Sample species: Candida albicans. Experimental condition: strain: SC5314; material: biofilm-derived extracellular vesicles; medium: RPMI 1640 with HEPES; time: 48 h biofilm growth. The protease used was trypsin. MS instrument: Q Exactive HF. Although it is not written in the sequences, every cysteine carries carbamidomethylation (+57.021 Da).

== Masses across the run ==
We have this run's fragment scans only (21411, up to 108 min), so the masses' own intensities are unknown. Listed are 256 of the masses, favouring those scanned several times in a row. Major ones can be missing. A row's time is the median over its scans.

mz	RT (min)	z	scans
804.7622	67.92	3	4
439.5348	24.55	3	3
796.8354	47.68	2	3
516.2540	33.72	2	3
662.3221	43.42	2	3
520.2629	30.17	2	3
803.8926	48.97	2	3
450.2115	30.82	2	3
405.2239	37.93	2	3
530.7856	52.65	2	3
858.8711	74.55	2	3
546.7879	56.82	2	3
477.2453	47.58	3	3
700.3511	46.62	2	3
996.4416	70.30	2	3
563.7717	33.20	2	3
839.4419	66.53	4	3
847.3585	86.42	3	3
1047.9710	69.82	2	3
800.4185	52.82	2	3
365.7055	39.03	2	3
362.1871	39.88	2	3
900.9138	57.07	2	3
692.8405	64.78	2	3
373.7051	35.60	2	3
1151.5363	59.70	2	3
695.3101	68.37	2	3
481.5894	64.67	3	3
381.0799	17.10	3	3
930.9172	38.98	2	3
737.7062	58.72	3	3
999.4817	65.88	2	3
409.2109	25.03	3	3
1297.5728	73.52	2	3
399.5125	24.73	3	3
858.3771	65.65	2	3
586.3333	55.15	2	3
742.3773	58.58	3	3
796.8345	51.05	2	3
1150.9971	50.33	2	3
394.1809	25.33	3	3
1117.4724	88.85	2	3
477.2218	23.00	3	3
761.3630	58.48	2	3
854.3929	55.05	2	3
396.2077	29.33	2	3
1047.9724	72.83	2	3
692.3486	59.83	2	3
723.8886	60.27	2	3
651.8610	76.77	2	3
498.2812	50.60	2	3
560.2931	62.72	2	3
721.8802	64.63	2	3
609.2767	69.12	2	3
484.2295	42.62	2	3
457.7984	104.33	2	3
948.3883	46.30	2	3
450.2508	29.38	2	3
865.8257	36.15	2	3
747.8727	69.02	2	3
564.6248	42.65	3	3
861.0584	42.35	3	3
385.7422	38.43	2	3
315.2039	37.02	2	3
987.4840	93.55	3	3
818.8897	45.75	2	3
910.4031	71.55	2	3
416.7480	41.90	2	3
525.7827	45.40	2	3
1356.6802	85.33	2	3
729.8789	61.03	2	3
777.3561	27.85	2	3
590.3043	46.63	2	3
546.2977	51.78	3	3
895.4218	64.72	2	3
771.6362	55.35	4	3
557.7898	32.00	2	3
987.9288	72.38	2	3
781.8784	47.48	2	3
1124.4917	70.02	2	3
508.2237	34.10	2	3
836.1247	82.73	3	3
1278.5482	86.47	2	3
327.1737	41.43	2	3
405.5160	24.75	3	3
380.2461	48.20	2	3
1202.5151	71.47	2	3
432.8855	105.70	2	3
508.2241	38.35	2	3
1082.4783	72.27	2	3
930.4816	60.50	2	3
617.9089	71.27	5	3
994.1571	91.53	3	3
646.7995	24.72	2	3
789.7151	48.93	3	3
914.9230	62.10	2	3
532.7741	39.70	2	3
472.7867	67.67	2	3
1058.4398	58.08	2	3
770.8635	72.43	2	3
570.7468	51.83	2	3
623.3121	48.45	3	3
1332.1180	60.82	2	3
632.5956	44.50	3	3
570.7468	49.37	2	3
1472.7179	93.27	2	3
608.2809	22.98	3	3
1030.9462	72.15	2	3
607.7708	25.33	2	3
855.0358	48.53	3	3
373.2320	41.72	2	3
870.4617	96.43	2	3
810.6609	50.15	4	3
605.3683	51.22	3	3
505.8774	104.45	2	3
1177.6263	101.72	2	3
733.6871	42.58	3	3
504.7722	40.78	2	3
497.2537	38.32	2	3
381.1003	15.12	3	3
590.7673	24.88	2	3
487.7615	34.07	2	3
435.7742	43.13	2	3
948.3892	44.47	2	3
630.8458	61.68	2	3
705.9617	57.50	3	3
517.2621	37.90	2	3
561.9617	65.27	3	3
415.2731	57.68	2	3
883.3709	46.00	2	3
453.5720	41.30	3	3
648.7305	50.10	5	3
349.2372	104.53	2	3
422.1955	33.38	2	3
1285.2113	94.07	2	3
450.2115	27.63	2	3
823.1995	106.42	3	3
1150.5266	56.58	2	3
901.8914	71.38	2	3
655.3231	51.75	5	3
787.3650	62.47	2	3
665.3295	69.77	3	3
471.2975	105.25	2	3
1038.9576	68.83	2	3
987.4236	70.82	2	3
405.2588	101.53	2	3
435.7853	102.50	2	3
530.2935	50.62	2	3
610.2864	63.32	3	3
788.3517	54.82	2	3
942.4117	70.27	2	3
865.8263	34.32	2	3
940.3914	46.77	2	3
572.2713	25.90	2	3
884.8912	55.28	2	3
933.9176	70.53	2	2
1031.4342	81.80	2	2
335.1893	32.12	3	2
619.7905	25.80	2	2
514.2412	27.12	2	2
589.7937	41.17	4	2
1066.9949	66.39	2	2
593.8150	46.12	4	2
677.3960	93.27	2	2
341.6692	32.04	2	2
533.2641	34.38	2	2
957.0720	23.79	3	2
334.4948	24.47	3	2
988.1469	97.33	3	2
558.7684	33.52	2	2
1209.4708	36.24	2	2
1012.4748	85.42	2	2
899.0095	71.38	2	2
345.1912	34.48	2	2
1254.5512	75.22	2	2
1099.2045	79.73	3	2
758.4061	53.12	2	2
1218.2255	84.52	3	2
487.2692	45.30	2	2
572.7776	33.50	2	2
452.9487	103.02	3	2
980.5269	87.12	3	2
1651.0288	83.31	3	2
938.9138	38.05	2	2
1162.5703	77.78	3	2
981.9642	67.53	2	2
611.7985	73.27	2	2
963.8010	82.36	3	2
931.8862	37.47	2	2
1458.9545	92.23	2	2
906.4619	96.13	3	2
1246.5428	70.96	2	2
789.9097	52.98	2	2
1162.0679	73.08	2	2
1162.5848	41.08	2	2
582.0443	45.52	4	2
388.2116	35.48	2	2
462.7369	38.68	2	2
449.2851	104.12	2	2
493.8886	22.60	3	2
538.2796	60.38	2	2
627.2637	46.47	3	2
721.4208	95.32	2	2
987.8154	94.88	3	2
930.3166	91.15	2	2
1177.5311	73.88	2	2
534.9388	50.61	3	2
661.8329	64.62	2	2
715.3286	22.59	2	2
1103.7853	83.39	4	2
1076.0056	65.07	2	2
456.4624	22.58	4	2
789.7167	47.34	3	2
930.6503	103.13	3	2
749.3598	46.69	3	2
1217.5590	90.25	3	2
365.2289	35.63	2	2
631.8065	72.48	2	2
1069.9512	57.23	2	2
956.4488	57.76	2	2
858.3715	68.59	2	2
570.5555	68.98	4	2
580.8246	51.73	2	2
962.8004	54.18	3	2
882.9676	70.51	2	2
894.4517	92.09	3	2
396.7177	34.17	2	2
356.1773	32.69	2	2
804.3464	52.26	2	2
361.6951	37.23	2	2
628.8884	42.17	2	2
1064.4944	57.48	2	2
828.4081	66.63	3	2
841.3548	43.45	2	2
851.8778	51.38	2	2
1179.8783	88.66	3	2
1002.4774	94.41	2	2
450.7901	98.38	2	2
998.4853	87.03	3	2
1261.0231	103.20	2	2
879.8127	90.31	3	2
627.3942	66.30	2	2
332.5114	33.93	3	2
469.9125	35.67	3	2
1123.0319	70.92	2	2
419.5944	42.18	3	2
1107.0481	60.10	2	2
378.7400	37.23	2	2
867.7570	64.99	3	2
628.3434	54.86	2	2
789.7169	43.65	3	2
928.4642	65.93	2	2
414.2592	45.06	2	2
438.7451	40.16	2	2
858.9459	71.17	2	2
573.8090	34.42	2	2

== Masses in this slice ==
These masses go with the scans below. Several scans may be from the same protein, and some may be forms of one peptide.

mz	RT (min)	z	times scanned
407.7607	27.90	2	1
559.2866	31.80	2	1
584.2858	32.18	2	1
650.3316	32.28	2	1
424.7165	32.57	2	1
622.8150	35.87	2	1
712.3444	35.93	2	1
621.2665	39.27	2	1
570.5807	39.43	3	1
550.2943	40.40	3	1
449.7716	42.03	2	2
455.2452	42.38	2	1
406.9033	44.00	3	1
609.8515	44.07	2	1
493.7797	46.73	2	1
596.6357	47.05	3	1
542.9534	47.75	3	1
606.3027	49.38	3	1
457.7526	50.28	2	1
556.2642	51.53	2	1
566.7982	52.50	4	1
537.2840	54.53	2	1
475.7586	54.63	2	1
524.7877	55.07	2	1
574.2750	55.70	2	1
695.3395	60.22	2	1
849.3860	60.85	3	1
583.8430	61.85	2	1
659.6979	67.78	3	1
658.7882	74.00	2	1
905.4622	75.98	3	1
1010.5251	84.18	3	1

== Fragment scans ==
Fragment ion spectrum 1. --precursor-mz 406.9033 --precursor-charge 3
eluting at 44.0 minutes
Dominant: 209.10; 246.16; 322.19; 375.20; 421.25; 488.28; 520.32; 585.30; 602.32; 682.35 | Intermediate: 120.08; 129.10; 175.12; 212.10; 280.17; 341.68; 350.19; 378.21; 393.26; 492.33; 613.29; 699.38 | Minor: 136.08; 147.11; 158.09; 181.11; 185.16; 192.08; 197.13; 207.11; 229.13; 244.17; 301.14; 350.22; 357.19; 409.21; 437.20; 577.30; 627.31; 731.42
Best match: AHLVVPNLEAR
Confidence: almost certain, 99%
From: alpha-mannosidase (AMS1, Q5AF38)
What each peak is:
* 158.09 = y1-NH3
* 175.12 = y1
* 181.11 = a2
* 209.10 = b2
* 212.10 = internal PN
* 229.13 = y2-NH3
* 246.16 = y2
* 322.19 = b3
* 341.68 = y6-NH3 2+
* 350.19 = y6 2+
* 357.19 = y3-H2O
* 375.20 = y3
* 393.26 = a4
* 421.25 = b4
* 488.28 = y4
* 492.33 = a5
* 520.32 = b5
* 585.30 = y5-NH3
* 602.32 = y5
* 682.35 = y6-NH3
* 699.38 = y6
* 731.42 = b7

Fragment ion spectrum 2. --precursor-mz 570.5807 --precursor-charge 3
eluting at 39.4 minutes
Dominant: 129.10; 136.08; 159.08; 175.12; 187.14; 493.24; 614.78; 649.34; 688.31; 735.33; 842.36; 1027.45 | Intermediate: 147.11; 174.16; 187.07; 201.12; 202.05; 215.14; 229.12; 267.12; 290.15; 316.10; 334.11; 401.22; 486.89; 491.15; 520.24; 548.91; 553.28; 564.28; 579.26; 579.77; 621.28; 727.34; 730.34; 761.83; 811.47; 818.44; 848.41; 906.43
Best match: DAM(ox)FAGDHINTTEDR with an M+1 precursor
Confidence: almost certain, 99%
From: Glucose-6-phosphate isomerase (PGI1, P83780)
What each peak is:
* 159.08 = a2
* 175.12 = y1
* 187.07 = b2
* 290.15 = y2
* 316.10 = b3-H2O
* 334.11 = b3
* 493.24 = y8 2+
* 520.24 = y4
* 548.91 = parent-CH4SO 3+
* 579.26 = y10 2+
* 579.77 = y10 2+ M+1
* 614.78 = y11 2+
* 621.28 = y5
* 688.31 = y12 2+
* 735.33 = y6
* 761.83 = y13 2+
* 848.41 = y7

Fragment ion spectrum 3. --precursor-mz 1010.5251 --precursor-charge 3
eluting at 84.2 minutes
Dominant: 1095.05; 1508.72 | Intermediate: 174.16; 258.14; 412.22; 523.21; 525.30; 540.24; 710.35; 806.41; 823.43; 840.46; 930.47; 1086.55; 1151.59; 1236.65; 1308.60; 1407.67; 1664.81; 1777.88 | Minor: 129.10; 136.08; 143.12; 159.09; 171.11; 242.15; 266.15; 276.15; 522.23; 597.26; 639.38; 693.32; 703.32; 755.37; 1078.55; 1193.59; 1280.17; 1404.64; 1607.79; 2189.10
Best match: GLANNSGLIPSVQLGVTVDDFYEHLLEK with an M+1 precursor
Confidence: highly likely, 90%
From: alpha-mannosidase (AMS1, Q5AF38)
What each peak is:
* 129.10 = y1-H2O
* 136.08 = imm. Y
* 143.12 = a2
* 171.11 = b2
* 242.15 = b3
* 258.14 = y2-H2O
* 276.15 = y2
* 412.22 = internal PSVQ
* 525.30 = internal PSVQL
* 540.24 = b6-NH3
* 597.26 = b7-NH3
* 639.38 = y5
* 710.35 = b8-NH3
* 823.43 = b9-NH3
* 840.46 = b9
* 1078.55 = y8
* 1086.55 = y19-NH3 2+
* 1095.05 = y19 2+
* 1151.59 = y20 2+
* 1193.59 = y9
* 1236.65 = y22 2+
* 1280.17 = y23 2+
* 1308.60 = y10
* 1407.67 = y11
* 1508.72 = y12
* 1607.79 = y13
* 1664.81 = y14
* 1777.88 = y15
* 2189.10 = y19

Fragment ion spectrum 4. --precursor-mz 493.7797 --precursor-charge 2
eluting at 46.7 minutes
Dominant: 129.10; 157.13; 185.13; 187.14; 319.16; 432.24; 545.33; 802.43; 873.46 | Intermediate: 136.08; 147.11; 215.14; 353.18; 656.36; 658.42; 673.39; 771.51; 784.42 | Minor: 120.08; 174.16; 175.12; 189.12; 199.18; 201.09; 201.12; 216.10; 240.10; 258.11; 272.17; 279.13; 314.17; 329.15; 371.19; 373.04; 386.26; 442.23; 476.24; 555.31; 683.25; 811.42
Best match: LAEQLLGDK
Confidence: almost certain, 99%
From: alpha-mannosidase (AMS1, Q5AF38)
What each peak is:
* 129.10 = y1-H2O
* 147.11 = y1
* 157.13 = a2
* 185.13 = b2
* 201.09 = internal AE
* 240.10 = internal EQ-H2O
* 258.11 = internal EQ
* 314.17 = b3
* 319.16 = y3
* 329.15 = internal AEQ
* 353.18 = internal EQL-H2O
* 371.19 = internal EQL
* 432.24 = y4
* 442.23 = b4
* 545.33 = y5
* 555.31 = b5
* 656.36 = y6-NH3
* 673.39 = y6
* 784.42 = y7-H2O
* 802.43 = y7
* 873.46 = y8

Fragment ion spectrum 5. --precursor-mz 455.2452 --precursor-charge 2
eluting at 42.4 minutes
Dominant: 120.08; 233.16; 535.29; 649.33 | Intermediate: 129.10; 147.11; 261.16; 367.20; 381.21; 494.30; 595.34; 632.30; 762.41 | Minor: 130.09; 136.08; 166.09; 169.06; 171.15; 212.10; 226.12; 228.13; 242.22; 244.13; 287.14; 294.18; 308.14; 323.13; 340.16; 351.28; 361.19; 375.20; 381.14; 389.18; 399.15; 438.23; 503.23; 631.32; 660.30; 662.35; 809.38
Best match: FLNPAGYK
Confidence: almost certain, 99%
From: Large ribosomal subunit protein eL32 (RPL32, A0A1D8PPN6)
What each peak is:
* 120.08 = imm. F
* 129.10 = y1-H2O
* 130.09 = y1-NH3
* 136.08 = imm. Y
* 147.11 = y1
* 212.10 = internal NP
* 226.12 = internal PAG
* 228.13 = internal LN
* 233.16 = a2
* 261.16 = b2
* 340.16 = internal NPAG
* 367.20 = y3
* 375.20 = b3
* 389.18 = internal PAGY
* 438.23 = y4
* 535.29 = y5
* 632.30 = y6-NH3
* 649.33 = y6
* 762.41 = y7

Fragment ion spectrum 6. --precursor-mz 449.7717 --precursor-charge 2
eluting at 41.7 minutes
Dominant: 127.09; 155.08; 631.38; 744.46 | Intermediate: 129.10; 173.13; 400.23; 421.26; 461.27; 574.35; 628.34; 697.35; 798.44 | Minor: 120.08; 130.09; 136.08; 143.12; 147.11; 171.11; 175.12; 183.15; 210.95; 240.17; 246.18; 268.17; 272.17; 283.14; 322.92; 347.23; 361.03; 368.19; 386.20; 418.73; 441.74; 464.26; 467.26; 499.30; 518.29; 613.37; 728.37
Best match: GPLGINTVK
Confidence: almost certain, 99%
From: alpha-mannosidase (AMS1, Q5AF38)
What each peak is:
* 127.09 = a2
* 129.10 = y1-H2O
* 130.09 = y1-NH3
* 143.12 = internal LG-CO
* 147.11 = y1
* 155.08 = b2
* 171.11 = internal LG
* 240.17 = a3
* 246.18 = y2
* 268.17 = b3
* 347.23 = y3
* 386.20 = internal GINT
* 421.26 = y8 2+
* 461.27 = y4
* 574.35 = y5
* 613.37 = y6-H2O
* 631.38 = y6
* 744.46 = y7

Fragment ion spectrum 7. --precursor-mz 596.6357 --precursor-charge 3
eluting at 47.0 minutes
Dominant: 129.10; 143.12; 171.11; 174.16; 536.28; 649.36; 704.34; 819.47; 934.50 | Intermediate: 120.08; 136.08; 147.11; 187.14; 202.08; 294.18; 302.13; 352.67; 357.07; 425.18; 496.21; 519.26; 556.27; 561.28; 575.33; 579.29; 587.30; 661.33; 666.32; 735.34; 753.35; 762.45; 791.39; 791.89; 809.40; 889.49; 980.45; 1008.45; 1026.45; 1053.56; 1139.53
Best match: AVATHDASTN(deam)GLINQFK
Confidence: almost certain, 99%
From: Glucose-6-phosphate isomerase (PGI1, P83780)
What each peak is:
* 120.08 = imm. F
* 129.10 = y1-H2O
* 143.12 = a2
* 147.11 = y1
* 171.11 = b2
* 294.18 = y2
* 425.18 = internal ATHD
* 519.26 = y4-NH3
* 536.28 = y4
* 649.36 = y5
* 666.32 = b7
* 735.34 = b8-H2O
* 753.35 = b8
* 762.45 = y6
* 809.40 = y15 2+
* 819.47 = y7
* 934.50 = y8
* 1026.45 = b11
* 1139.53 = b12

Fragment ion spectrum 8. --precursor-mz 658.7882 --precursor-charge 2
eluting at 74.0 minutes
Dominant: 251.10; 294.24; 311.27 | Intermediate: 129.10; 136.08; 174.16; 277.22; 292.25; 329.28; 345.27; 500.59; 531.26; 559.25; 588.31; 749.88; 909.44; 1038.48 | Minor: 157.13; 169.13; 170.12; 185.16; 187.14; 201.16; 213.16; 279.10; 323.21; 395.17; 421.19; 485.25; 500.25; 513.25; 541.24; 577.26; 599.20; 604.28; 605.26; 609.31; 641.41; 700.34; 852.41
Best match: DYEGGWTFWR
Confidence: highly likely, 90%
From: Cell-surface associated glycoprotein DFI1 (DFI1, Q5AFI4)
What each peak is:
* 136.08 = imm. Y
* 251.10 = a2
* 279.10 = b2
* 609.31 = y4
* 852.41 = y6
* 909.44 = y7
* 1038.48 = y8

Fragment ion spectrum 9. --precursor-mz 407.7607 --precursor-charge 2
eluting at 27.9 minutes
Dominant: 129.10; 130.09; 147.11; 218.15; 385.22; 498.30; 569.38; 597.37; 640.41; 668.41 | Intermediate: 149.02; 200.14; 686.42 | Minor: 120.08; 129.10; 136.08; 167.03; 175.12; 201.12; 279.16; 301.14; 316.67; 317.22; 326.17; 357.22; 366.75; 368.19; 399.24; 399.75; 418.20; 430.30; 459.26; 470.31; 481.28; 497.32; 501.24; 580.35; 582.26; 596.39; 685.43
Best match: RVEIVAK
Confidence: almost certain, 98%
From: Large ribosomal subunit protein eL32 (RPL32, A0A1D8PPN6)
What each peak is:
* 129.10 = y1-H2O
* 130.09 = y1-NH3
* 147.11 = y1
* 200.14 = y2-H2O
* 201.12 = y2-NH3
* 218.15 = y2
* 317.22 = y3
* 357.22 = a3
* 368.19 = b3-NH3
* 385.22 = b3
* 430.30 = y4
* 470.31 = a4
* 481.28 = b4-NH3
* 498.30 = b4
* 569.38 = a5
* 580.35 = b5-NH3
* 597.37 = b5
* 640.41 = a6
* 668.41 = b6

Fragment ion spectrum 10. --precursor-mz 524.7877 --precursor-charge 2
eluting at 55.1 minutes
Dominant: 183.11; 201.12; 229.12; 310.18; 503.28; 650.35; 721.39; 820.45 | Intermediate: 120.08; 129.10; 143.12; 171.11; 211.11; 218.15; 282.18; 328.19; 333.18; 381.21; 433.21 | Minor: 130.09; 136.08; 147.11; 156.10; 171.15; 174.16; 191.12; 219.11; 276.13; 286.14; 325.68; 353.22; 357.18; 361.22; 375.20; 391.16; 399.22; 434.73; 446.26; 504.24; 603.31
Best match: EVVAFGIDAK
Confidence: almost certain, 99%
From: Glucose-6-phosphate isomerase (PGI1, P83780)
What each peak is:
* 120.08 = imm. F
* 129.10 = y1-H2O
* 130.09 = y1-NH3
* 143.12 = internal VA-CO
* 147.11 = y1
* 171.11 = internal VA
* 191.12 = internal AF-CO
* 201.12 = a2
* 211.11 = b2-H2O
* 218.15 = y2
* 219.11 = internal AF
* 229.12 = b2
* 276.13 = internal AFG
* 286.14 = internal GID
* 310.18 = b3-H2O
* 325.68 = y6 2+
* 328.19 = b3
* 333.18 = y3
* 357.18 = internal GIDA
* 375.20 = internal VAFG
* 381.21 = b4-H2O
* 399.22 = b4
* 433.21 = internal FGID
* 446.26 = y4
* 503.28 = y5
* 603.31 = b6
* 650.35 = y6
* 721.39 = y7
* 820.45 = y8

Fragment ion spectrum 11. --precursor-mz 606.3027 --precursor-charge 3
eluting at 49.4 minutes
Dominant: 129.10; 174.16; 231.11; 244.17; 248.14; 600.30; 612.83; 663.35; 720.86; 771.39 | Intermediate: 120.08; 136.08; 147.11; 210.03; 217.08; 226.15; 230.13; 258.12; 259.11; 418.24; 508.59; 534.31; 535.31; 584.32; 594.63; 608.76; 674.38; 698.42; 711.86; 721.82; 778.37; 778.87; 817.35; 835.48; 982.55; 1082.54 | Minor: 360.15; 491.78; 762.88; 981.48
Best match: QFTDTGGQFHNLNLPK
Confidence: almost certain, 99%
From: alpha-mannosidase (AMS1, Q5AF38)
What each peak is:
* 120.08 = imm. F
* 129.10 = y1-H2O
* 147.11 = y1
* 217.08 = internal TD
* 226.15 = y2-H2O
* 244.17 = y2
* 248.14 = a2
* 258.12 = b2-H2O
* 259.11 = b2-NH3
* 360.15 = b3-NH3
* 418.24 = y7 2+
* 491.78 = y8 2+
* 584.32 = y10 2+
* 600.30 = parent-H2O 3+
* 612.83 = y11 2+
* 663.35 = y12 2+
* 698.42 = y6
* 711.86 = y13-H2O 2+
* 720.86 = y13 2+
* 721.82 = b13-H2O 2+
* 762.88 = y14-NH3 2+
* 771.39 = y14 2+
* 778.37 = b14-H2O 2+
* 778.87 = b14-NH3 2+
* 817.35 = b8-H2O
* 835.48 = y7
* 982.55 = y8

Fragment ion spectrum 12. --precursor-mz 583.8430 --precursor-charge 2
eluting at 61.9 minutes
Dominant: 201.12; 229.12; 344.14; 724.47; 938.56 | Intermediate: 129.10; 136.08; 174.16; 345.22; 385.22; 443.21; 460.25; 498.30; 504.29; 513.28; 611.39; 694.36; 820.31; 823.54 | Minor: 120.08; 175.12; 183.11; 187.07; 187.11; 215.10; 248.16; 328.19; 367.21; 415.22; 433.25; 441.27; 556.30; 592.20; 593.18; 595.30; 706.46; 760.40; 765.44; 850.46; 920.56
Best match: DLDVLLLHTK
Confidence: almost certain, 99%
From: Large ribosomal subunit protein eL32 (RPL32, A0A1D8PPN6)
What each peak is:
* 129.10 = y1-H2O
* 187.11 = internal DV-CO
* 201.12 = a2
* 215.10 = internal DV
* 229.12 = b2
* 248.16 = y2
* 328.19 = internal LDV
* 344.14 = b3
* 367.21 = y3-H2O
* 385.22 = y3
* 415.22 = a4
* 441.27 = internal LDVL
* 443.21 = b4
* 498.30 = y4
* 556.30 = b5
* 611.39 = y5
* 706.46 = y6-H2O
* 724.47 = y6
* 823.54 = y7
* 920.56 = y8-H2O
* 938.56 = y8

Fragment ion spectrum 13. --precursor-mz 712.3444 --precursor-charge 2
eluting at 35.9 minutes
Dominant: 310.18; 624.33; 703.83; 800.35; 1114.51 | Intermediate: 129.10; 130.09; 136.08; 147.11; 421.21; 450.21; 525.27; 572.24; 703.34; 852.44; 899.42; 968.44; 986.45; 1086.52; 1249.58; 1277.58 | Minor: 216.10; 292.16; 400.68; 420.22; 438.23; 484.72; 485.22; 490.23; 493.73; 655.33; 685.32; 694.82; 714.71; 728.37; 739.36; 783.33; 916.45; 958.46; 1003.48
Best match: RGENDIDVSQYK
Confidence: almost certain, 99%
From: alpha-mannosidase (AMS1, Q5AF38)
What each peak is:
* 129.10 = y1-H2O
* 130.09 = y1-NH3
* 136.08 = imm. Y
* 147.11 = y1
* 216.10 = internal SQ
* 292.16 = y2-H2O
* 310.18 = y2
* 400.68 = b7 2+
* 420.22 = y3-H2O
* 421.21 = y3-NH3
* 438.23 = y3
* 450.21 = b8 2+
* 484.72 = b9-H2O 2+
* 485.22 = b9-H2O 2+ M+1
* 493.73 = b9 2+
* 525.27 = y4
* 572.24 = b5
* 624.33 = y5
* 685.32 = b6
* 703.34 = parent-H2O 2+
* 703.83 = parent-NH3 2+
* 739.36 = y6
* 783.33 = b7-NH3
* 800.35 = b7
* 852.44 = y7
* 899.42 = b8
* 958.46 = a9
* 968.44 = b9-H2O
* 986.45 = b9
* 1086.52 = a10
* 1114.51 = b10
* 1249.58 = a11
* 1277.58 = b11

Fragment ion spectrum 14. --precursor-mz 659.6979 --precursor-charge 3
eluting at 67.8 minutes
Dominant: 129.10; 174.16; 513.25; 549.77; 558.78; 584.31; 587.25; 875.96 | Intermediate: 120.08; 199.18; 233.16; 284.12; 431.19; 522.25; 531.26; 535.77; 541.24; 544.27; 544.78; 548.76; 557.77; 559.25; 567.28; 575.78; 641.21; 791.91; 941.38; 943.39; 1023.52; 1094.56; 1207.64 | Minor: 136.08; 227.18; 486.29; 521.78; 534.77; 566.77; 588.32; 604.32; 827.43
Best match: LIPADFILAAQSHNPIEK
Confidence: highly likely, 90%
From: Glucose-6-phosphate isomerase (PGI1, P83780)
What each peak is:
* 120.08 = imm. F
* 129.10 = y1-H2O
* 199.18 = a2
* 227.18 = b2
* 284.12 = internal PAD
* 431.19 = internal PADF
* 486.29 = y4
* 544.27 = internal PADFI
* 584.31 = y16 3+
* 604.32 = y11 2+
* 791.91 = y14 2+
* 827.43 = y15 2+
* 875.96 = y16 2+
* 1023.52 = y9
* 1094.56 = y10
* 1207.64 = y11

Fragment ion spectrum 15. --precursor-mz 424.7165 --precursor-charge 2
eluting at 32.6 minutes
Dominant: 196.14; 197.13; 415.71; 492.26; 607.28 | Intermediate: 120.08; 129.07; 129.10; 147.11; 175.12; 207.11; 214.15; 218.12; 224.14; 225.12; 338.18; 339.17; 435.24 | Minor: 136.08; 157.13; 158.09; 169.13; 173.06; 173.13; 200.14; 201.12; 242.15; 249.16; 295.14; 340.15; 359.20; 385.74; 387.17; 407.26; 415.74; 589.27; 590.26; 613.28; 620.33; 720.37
Best match: QIDGPYR
Confidence: almost certain, 99%
From: Regulator of cytoskeleton and endocytosis RVS161 (RVS161, Q5AFE4)
What each peak is:
* 136.08 = imm. Y
* 158.09 = y1-NH3
* 173.06 = internal DG
* 175.12 = y1
* 214.15 = a2
* 224.14 = b2-H2O
* 225.12 = b2-NH3
* 242.15 = b2
* 295.14 = y5-H2O 2+
* 338.18 = y2
* 339.17 = b3-H2O
* 340.15 = b3-NH3
* 415.71 = parent-H2O 2+
* 435.24 = y3
* 492.26 = y4
* 589.27 = y5-H2O
* 590.26 = y5-NH3
* 607.28 = y5
* 720.37 = y6

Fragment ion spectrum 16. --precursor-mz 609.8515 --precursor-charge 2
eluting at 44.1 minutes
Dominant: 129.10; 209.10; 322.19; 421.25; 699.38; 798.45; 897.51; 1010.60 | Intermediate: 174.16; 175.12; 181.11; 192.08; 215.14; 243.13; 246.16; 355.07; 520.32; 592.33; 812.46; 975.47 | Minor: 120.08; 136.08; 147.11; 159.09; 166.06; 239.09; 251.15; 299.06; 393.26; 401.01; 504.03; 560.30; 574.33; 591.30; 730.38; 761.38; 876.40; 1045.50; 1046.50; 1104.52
Same neutral mass as scan 1, in a different charge state and at about the same time. Shared peaks include scan 1's b2, b3, b4, b5, y1, y2 and y6.
Best match: AHLVVPNLEAR
Confidence: almost certain, 99%
From: alpha-mannosidase (AMS1, Q5AF38)
What each peak is:
* 175.12 = y1
* 181.11 = a2
* 209.10 = b2
* 246.16 = y2
* 251.15 = internal HL
* 322.19 = b3
* 393.26 = a4
* 421.25 = b4
* 520.32 = b5
* 574.33 = y10 2+
* 699.38 = y6
* 798.45 = y7
* 897.51 = y8
* 1010.60 = y9
Probable co-eluting peptide: IEVDNTLEER, 2+, precursor 609.30. Ions: b2 243.13, y6 761.38, y7 876.40, y8 975.47, y9 1104.52

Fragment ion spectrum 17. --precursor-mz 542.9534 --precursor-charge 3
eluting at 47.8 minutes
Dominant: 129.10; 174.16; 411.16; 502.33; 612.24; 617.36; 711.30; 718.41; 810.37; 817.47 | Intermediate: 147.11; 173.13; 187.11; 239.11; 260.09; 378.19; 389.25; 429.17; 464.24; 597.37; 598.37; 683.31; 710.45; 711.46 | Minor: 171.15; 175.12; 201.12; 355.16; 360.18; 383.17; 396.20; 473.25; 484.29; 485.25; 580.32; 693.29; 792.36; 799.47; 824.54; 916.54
Best match: THGGSGDVVVTDITLR
Confidence: almost certain, 99%
From: alpha-mannosidase (AMS1, Q5AF38)
What each peak is:
* 173.13 = internal VT-CO
* 175.12 = y1
* 201.12 = internal VT
* 239.11 = b2
* 260.09 = internal SGD
* 389.25 = y3
* 502.33 = y4
* 612.24 = b7
* 617.36 = y5
* 683.31 = a8
* 693.29 = b8-H2O
* 711.30 = b8
* 718.41 = y6
* 792.36 = b9-H2O
* 799.47 = y7-H2O
* 810.37 = b9
* 817.47 = y7
* 916.54 = y8

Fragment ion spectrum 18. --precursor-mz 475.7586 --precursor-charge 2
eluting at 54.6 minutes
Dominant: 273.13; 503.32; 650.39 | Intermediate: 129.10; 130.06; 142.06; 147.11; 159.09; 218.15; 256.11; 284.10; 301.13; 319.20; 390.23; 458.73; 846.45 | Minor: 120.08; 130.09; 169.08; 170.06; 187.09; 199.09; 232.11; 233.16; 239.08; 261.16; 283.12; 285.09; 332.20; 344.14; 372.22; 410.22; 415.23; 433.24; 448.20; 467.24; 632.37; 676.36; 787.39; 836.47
Best match: NWFLATAK
Confidence: almost certain, 99%
From: Glucose-6-phosphate isomerase (PGI1, P83780)
What each peak is:
* 120.08 = imm. F
* 129.10 = y1-H2O
* 130.09 = y1-NH3
* 147.11 = y1
* 159.09 = imm. W
* 218.15 = y2
* 233.16 = internal FL-CO
* 261.16 = internal FL
* 273.13 = a2
* 283.12 = b2-H2O
* 284.10 = b2-NH3
* 301.13 = b2
* 319.20 = y3
* 332.20 = internal FLA
* 372.22 = y4-H2O
* 390.23 = y4
* 410.22 = y7-NH3 2+
* 433.24 = internal FLAT
* 448.20 = b3
* 467.24 = parent-NH3 2+
* 503.32 = y5
* 632.37 = y6-H2O
* 650.39 = y6
* 836.47 = y7

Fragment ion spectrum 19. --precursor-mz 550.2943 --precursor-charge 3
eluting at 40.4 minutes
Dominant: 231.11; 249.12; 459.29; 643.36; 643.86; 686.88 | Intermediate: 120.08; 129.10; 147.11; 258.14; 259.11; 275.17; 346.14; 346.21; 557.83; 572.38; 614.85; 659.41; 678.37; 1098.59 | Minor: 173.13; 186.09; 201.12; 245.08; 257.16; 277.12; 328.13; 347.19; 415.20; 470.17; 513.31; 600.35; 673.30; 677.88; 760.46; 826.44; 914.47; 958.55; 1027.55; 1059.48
Best match: EFSGNRPTTSILAQK
Confidence: almost certain, 99%
From: Glucose-6-phosphate isomerase (PGI1, P83780)
What each peak is:
* 120.08 = imm. F
* 129.10 = y1-H2O
* 147.11 = y1
* 173.13 = internal SI-CO
* 201.12 = internal SI
* 249.12 = a2
* 257.16 = y2-H2O
* 258.14 = y2-NH3
* 259.11 = b2-H2O
* 275.17 = y2
* 277.12 = b2
* 346.14 = b3-H2O
* 346.21 = y3
* 415.20 = internal SGNR
* 459.29 = y4
* 557.83 = y10 2+
* 572.38 = y5
* 614.85 = y11 2+
* 643.36 = y12 2+
* 643.86 = y12 2+ M+1
* 659.41 = y6
* 673.30 = b6-H2O
* 677.88 = y13-H2O 2+
* 678.37 = y13-NH3 2+
* 686.88 = y13 2+
* 760.46 = y7
* 958.55 = y9
* 1059.48 = b10-H2O

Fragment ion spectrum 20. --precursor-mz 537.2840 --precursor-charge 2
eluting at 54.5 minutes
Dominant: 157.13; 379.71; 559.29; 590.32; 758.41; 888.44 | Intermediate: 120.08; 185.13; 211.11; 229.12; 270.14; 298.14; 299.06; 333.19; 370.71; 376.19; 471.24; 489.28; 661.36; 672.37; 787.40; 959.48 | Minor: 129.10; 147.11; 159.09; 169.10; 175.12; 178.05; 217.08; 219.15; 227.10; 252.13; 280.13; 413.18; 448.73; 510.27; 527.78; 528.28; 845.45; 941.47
Best match: LATDLPEWK with an M+1 precursor
Confidence: highly likely, 90%
From: Glucose-6-phosphate isomerase (PGI1, P83780)
What each peak is:
* 129.10 = y1-H2O
* 147.11 = y1
* 157.13 = a2
* 159.09 = imm. W
* 185.13 = b2
* 333.19 = y2
* 413.18 = internal PEW
* 471.24 = y8-H2O 2+
* 527.78 = parent-H2O 2+
* 528.28 = parent-H2O 2+ M+1
* 559.29 = y4
* 672.37 = y5
* 787.40 = y6
* 888.44 = y7
* 941.47 = y8-H2O
* 959.48 = y8

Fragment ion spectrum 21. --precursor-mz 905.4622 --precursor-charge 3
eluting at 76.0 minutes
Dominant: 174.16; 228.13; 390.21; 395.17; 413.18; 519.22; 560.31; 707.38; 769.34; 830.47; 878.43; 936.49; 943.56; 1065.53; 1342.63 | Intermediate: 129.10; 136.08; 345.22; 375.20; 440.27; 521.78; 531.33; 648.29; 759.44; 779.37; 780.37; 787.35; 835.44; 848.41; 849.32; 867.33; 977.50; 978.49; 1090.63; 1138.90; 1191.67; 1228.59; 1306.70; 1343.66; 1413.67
Best match: VQFPTTITTALQANYETQFGITNR
Confidence: highly likely, 90%
From: alpha-mannosidase (AMS1, Q5AF38)
What each peak is:
* 136.08 = imm. Y
* 228.13 = b2
* 375.20 = b3
* 390.21 = y3
* 560.31 = y5
* 707.38 = y6
* 835.44 = y7
* 936.49 = y8
* 1065.53 = y9
* 1228.59 = y10
* 1342.63 = y11
* 1413.67 = y12
Probable co-eluting peptide: SGETEDTFIADLSVGLR, 2+, precursor 905.45. Ions: y3 345.22, y5 531.33, y7 759.44, y8 830.47, b8 867.33, y9 943.56, y10 1090.63, y11 1191.67, y12 1306.70

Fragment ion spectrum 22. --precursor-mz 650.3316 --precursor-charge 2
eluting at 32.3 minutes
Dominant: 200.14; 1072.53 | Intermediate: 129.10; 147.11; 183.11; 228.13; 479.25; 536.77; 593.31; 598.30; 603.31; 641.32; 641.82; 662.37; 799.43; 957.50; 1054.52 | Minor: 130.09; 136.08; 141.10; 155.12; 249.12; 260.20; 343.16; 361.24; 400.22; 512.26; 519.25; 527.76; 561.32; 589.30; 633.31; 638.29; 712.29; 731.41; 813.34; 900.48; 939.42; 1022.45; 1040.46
Best match: NIDGTHTAETLK
Confidence: almost certain, 99%
From: Glucose-6-phosphate isomerase (PGI1, P83780)
What each peak is:
* 129.10 = y1-H2O
* 130.09 = y1-NH3
* 147.11 = y1
* 200.14 = a2
* 228.13 = b2
* 260.20 = y2
* 343.16 = b3
* 361.24 = y3
* 400.22 = y7 2+
* 479.25 = y9 2+
* 527.76 = y10-H2O 2+
* 536.77 = y10 2+
* 561.32 = y5
* 593.31 = y11 2+
* 638.29 = b6
* 641.32 = parent-H2O 2+
* 641.82 = parent-NH3 2+
* 662.37 = y6
* 799.43 = y7
* 900.48 = y8
* 939.42 = b9
* 957.50 = y9
* 1022.45 = b10-H2O
* 1040.46 = b10
* 1054.52 = y10-H2O
* 1072.53 = y10

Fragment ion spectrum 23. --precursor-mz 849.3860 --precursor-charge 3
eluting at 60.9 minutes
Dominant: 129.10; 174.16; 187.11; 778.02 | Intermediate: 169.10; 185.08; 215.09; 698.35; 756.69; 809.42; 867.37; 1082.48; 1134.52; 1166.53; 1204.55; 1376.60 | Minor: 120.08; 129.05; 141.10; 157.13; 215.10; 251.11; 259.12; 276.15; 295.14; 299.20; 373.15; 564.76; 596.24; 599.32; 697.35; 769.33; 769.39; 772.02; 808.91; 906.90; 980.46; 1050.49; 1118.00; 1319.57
Best match: DVPAGM(ox)LLYGHGDGGGGPTEEMIEK
Confidence: highly likely, 90%
From: alpha-mannosidase (AMS1, Q5AF38)
What each peak is:
* 129.10 = y1-H2O
* 187.11 = a2
* 215.10 = b2
* 276.15 = y2
* 373.15 = internal PAGM(ox)
* 599.32 = internal PAGM(ox)LL
* 778.02 = y23 3+
* 867.37 = y17 2+
* 980.46 = y19 2+
* 1050.49 = y21-CH4SO 2+
* 1082.48 = y21 2+
* 1118.00 = y22 2+
* 1134.52 = y23-CH4SO 2+
* 1166.53 = y23 2+
* 1204.55 = y12
* 1319.57 = y13
* 1376.60 = y14

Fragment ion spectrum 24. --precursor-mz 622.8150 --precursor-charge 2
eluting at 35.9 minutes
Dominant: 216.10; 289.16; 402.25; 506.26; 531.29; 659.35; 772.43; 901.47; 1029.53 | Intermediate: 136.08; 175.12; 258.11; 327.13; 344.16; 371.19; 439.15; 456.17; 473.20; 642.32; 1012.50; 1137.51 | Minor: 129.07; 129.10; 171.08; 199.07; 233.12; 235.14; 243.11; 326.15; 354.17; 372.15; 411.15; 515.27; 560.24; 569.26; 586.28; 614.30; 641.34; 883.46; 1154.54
Best match: NTQELNQLER
Confidence: more likely than not, 75%
What each peak is:
* 175.12 = y1
* 199.07 = b2-NH3
* 216.10 = b2
* 243.11 = internal NQ
* 258.11 = internal QE
* 326.15 = b3-H2O
* 327.13 = b3-NH3
* 344.16 = b3
* 371.19 = internal QEL
* 456.17 = b4-NH3
* 473.20 = b4
* 506.26 = y8-H2O 2+
* 515.27 = y8 2+
* 569.26 = b5-NH3
* 586.28 = b5
* 614.30 = parent-NH3 2+
* 641.34 = y5-H2O
* 642.32 = y5-NH3
* 659.35 = y5
* 772.43 = y6
* 883.46 = y7-H2O
* 901.47 = y7
* 1012.50 = y8-NH3
* 1029.53 = y8

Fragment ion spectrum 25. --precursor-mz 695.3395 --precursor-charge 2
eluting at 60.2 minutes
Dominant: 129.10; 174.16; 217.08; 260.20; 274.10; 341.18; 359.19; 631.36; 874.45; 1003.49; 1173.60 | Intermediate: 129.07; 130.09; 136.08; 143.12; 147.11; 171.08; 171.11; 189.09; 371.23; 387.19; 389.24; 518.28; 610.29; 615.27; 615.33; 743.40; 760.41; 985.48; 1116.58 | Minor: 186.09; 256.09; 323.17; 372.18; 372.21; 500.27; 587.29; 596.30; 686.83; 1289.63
Best match: TDGLENELEELK
Confidence: almost certain, 99%
From: alpha-mannosidase (AMS1, Q5AF38)
What each peak is:
* 129.10 = y1-H2O
* 130.09 = y1-NH3
* 143.12 = internal GL-CO
* 147.11 = y1
* 171.11 = internal GL
* 189.09 = a2
* 217.08 = b2
* 256.09 = b3-H2O
* 260.20 = y2
* 274.10 = b3
* 359.19 = a4
* 371.23 = y3-H2O
* 372.18 = internal ELE
* 387.19 = b4
* 389.24 = y3
* 500.27 = y4-H2O
* 518.28 = y4
* 631.36 = y5
* 686.83 = parent-NH3 2+
* 760.41 = y6
* 874.45 = y7
* 985.48 = y8-H2O
* 1003.49 = y8
* 1116.58 = y9
* 1173.60 = y10

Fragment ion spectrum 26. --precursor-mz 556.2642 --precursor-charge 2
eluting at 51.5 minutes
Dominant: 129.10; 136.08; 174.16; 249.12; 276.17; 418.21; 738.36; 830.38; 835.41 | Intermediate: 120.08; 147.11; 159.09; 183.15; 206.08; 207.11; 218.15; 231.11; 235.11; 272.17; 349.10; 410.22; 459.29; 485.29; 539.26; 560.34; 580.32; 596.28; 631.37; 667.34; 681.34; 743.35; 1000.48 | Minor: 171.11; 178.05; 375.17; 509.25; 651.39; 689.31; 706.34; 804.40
Best match: EFPGGYWQK
Confidence: more likely than not, 80%
From: alpha-mannosidase (AMS1, Q5AF38), if the peptide is right
What each peak is:
* 120.08 = imm. F
* 129.10 = y1-H2O
* 136.08 = imm. Y
* 147.11 = y1
* 159.09 = imm. W
* 249.12 = a2
* 375.17 = internal PGGY
* 418.21 = y7 2+
* 681.34 = y5
* 689.31 = internal PGGYWQ
* 738.36 = y6
* 835.41 = y7

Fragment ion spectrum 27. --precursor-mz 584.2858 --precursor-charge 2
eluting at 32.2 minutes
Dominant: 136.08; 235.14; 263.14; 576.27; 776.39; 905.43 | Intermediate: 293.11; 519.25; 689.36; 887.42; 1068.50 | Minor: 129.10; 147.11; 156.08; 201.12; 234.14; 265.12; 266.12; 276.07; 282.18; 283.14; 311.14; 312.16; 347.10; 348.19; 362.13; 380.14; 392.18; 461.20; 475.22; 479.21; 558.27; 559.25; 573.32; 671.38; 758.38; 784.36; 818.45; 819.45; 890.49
Best match: VYESLGGNNSK
Confidence: almost certain, 99%
From: alpha-mannosidase (AMS1, Q5AF38)
What each peak is:
* 129.10 = y1-H2O
* 136.08 = imm. Y
* 147.11 = y1
* 201.12 = internal SL
* 234.14 = y2
* 235.14 = a2
* 263.14 = b2
* 265.12 = internal YE-CO
* 293.11 = internal YE
* 348.19 = y3
* 362.13 = internal YES-H2O
* 380.14 = internal YES
* 392.18 = b3
* 461.20 = b4-H2O
* 479.21 = b4
* 519.25 = y5
* 558.27 = y6-H2O
* 559.25 = y6-NH3
* 576.27 = y6
* 689.36 = y7
* 758.38 = y8-H2O
* 776.39 = y8
* 887.42 = y9-H2O
* 905.43 = y9
* 1068.50 = y10

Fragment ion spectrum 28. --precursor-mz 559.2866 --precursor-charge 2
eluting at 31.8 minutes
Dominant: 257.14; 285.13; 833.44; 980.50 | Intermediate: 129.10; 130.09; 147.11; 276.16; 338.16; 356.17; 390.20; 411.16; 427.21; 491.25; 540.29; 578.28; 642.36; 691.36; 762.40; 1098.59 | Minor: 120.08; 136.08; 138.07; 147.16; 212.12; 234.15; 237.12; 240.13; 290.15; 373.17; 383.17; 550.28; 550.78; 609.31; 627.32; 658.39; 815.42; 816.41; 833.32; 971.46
Best match: HFAALSTNEK
Confidence: almost certain, 99%
From: Glucose-6-phosphate isomerase (PGI1, P83780)
What each peak is:
* 120.08 = imm. F
* 129.10 = y1-H2O
* 130.09 = y1-NH3
* 147.11 = y1
* 257.14 = a2
* 276.16 = y2
* 285.13 = b2
* 290.15 = internal FAA
* 338.16 = b3-H2O
* 356.17 = b3
* 373.17 = y3-NH3
* 390.20 = y3
* 427.21 = b4
* 491.25 = y4
* 540.29 = b5
* 550.28 = parent-H2O 2+
* 550.78 = parent-H2O 2+ M+1
* 578.28 = y5
* 609.31 = b6-H2O
* 627.32 = b6
* 691.36 = y6
* 762.40 = y7
* 815.42 = y8-H2O
* 816.41 = y8-NH3
* 833.44 = y8
* 971.46 = b9
* 980.50 = y9

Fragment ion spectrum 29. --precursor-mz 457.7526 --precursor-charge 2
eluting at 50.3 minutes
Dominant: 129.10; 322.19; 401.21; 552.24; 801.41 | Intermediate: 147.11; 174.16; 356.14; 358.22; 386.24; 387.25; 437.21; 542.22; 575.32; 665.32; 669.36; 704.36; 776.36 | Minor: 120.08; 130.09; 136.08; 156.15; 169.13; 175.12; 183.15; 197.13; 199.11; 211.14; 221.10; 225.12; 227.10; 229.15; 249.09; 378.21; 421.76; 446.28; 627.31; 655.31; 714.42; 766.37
Best match: IPEEWLK
Confidence: almost certain, 99%
From: alpha-mannosidase (AMS1, Q5AF38)
What each peak is:
* 129.10 = y1-H2O
* 130.09 = y1-NH3
* 147.11 = y1
* 183.15 = a2
* 211.14 = b2
* 356.14 = internal PEE
* 401.21 = y6 2+
* 446.28 = y3
* 542.22 = internal PEEW
* 575.32 = y4
* 627.31 = a5
* 655.31 = b5
* 704.36 = y5
* 801.41 = y6

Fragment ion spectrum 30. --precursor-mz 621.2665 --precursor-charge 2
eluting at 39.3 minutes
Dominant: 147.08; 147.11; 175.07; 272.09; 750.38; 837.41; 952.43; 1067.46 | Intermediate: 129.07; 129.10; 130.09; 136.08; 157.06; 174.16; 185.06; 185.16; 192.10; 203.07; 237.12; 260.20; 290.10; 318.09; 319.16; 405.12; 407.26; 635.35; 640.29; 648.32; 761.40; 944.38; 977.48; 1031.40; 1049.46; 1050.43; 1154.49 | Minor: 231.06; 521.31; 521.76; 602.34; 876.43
Best match: SSDDSDNNFIK
Confidence: almost certain, 99%
From: alpha-mannosidase (AMS1, Q5AF38)
What each peak is:
* 129.10 = y1-H2O
* 130.09 = y1-NH3
* 147.08 = a2
* 147.11 = y1
* 157.06 = b2-H2O
* 175.07 = b2
* 185.06 = internal SD-H2O
* 203.07 = internal SD
* 231.06 = internal DD
* 260.20 = y2
* 272.09 = b3-H2O
* 290.10 = b3
* 318.09 = internal SDD
* 405.12 = b4
* 407.26 = y3
* 521.31 = y4
* 635.35 = y5
* 750.38 = y6
* 837.41 = y7
* 952.43 = y8
* 1049.46 = y9-H2O
* 1050.43 = y9-NH3
* 1067.46 = y9
* 1154.49 = y10

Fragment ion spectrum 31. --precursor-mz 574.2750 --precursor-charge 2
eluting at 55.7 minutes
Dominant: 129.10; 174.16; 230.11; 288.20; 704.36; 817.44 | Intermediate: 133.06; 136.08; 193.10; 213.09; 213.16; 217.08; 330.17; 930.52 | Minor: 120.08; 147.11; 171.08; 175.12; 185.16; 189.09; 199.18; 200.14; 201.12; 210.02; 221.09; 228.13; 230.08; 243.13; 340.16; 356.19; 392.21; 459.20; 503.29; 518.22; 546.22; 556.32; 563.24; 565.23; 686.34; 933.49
Best match: GYDNINLQPN
Confidence: more likely than not, 65%
From: alpha-mannosidase (AMS1, Q5AF38), if the peptide is right
What each peak is:
* 133.06 = y1
* 136.08 = imm. Y
* 193.10 = a2
* 213.09 = y2-NH3
* 221.09 = b2
* 230.11 = y2
* 340.16 = y3-H2O
* 356.19 = internal NLQ
* 546.22 = b5-NH3
* 563.24 = b5

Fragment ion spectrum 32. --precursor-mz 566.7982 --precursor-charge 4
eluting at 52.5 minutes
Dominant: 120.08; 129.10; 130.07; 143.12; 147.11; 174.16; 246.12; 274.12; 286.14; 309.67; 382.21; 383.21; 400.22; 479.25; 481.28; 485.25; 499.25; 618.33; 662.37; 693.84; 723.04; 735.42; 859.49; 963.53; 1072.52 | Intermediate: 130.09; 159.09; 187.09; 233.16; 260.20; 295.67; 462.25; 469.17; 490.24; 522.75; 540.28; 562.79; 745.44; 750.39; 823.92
Against scan 22, this peptide measures about 964.52 Da heavier. The peaks in common include that scan's y1, y2, y6, y7 2+, y9 2+ and y10.
Best match: PGLNVHFISNIDGTHTAETLK
Confidence: almost certain, 99%
From: Glucose-6-phosphate isomerase (PGI1, P83780)
What each peak is:
* 120.08 = imm. F
* 129.10 = y1-H2O
* 130.09 = y1-NH3
* 147.11 = y1
* 260.20 = y2
* 286.14 = internal IDG
* 309.67 = b6 2+
* 382.21 = b4
* 383.21 = b7 2+
* 400.22 = y7 2+
* 479.25 = y9 2+
* 481.28 = b5
* 485.25 = internal HFIS
* 540.28 = b10 2+
* 618.33 = b6
* 662.37 = y6
* 693.84 = y13 2+
* 723.04 = y20 3+
* 750.39 = y14 2+
* 823.92 = y15 2+
* 1072.52 = y10

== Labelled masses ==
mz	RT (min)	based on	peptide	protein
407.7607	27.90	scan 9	RVEIVAK	RPL32
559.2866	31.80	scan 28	HFAALSTNEK	PGI1
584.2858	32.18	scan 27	VYESLGGNNSK	AMS1
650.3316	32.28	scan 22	NIDGTHTAETLK	PGI1
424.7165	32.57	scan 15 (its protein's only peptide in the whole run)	QIDGPYR	RVS161 (rests on one peptide)
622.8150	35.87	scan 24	NTQELNQLER (uncertain)	-
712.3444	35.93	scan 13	RGENDIDVSQYK	AMS1
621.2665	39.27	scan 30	SSDDSDNNFIK	AMS1
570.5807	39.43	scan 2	DAM(ox)FAGDHINTTEDR with an M+1 precursor	PGI1
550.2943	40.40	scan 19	EFSGNRPTTSILAQK	PGI1
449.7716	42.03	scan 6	GPLGINTVK	AMS1
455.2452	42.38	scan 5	FLNPAGYK	RPL32
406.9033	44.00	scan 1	AHLVVPNLEAR	AMS1
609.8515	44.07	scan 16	AHLVVPNLEAR	AMS1
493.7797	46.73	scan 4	LAEQLLGDK	AMS1
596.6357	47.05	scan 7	AVATHDASTN(deam)GLINQFK	PGI1
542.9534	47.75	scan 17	THGGSGDVVVTDITLR	AMS1
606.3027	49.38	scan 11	QFTDTGGQFHNLNLPK	AMS1
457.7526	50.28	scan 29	IPEEWLK	AMS1
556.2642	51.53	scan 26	EFPGGYWQK (uncertain)	AMS1, if the peptide is right
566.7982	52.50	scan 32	PGLNVHFISNIDGTHTAETLK	PGI1
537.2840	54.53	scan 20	LATDLPEWK with an M+1 precursor	PGI1
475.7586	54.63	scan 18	NWFLATAK	PGI1
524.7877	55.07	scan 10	EVVAFGIDAK	PGI1
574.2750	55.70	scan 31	GYDNINLQPN (uncertain)	AMS1, if the peptide is right
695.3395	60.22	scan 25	TDGLENELEELK	AMS1
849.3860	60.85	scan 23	DVPAGM(ox)LLYGHGDGGGGPTEEMIEK	AMS1
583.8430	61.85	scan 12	DLDVLLLHTK	RPL32
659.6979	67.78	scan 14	LIPADFILAAQSHNPIEK	PGI1
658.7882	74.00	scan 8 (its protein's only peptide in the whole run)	DYEGGWTFWR	DFI1 (rests on one peptide)
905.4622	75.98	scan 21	VQFPTTITTALQANYETQFGITNR	AMS1
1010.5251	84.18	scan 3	GLANNSGLIPSVQLGVTVDDFYEHLLEK with an M+1 precursor	AMS1

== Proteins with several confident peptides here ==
- Scans 1, 3, 4, 6, 11, 13, 16, 17, 21, 23, 25, 27, 29 and 30: 13 peptides of alpha-mannosidase (AMS1, Q5AF38). These scans cover residues 25-40, 104-110, 189-199, 250-258, 476-500, 506-533, 877-887, 903-926, 1004-1012, 1059-1070, 1083-1093, 1113-1124 and 1128-1143 of its 1155 residues. Scans 26 and 31 may belong here too.
- Scans 2, 7, 10, 14, 18, 19, 20, 22, 28 and 32: 10 peptides of Glucose-6-phosphate isomerase (PGI1, P83780). These scans cover residues 6-14, 86-100, 181-201, 231-238, 246-265, 405-422, 463-477 and 530-546 of its 550 residues.
- Scans 5, 9 and 12: 3 peptides of Large ribosomal subunit protein eL32 (RPL32, A0A1D8PPN6). These scans cover residues 66-73, 82-91 and 106-112 of its 131 residues.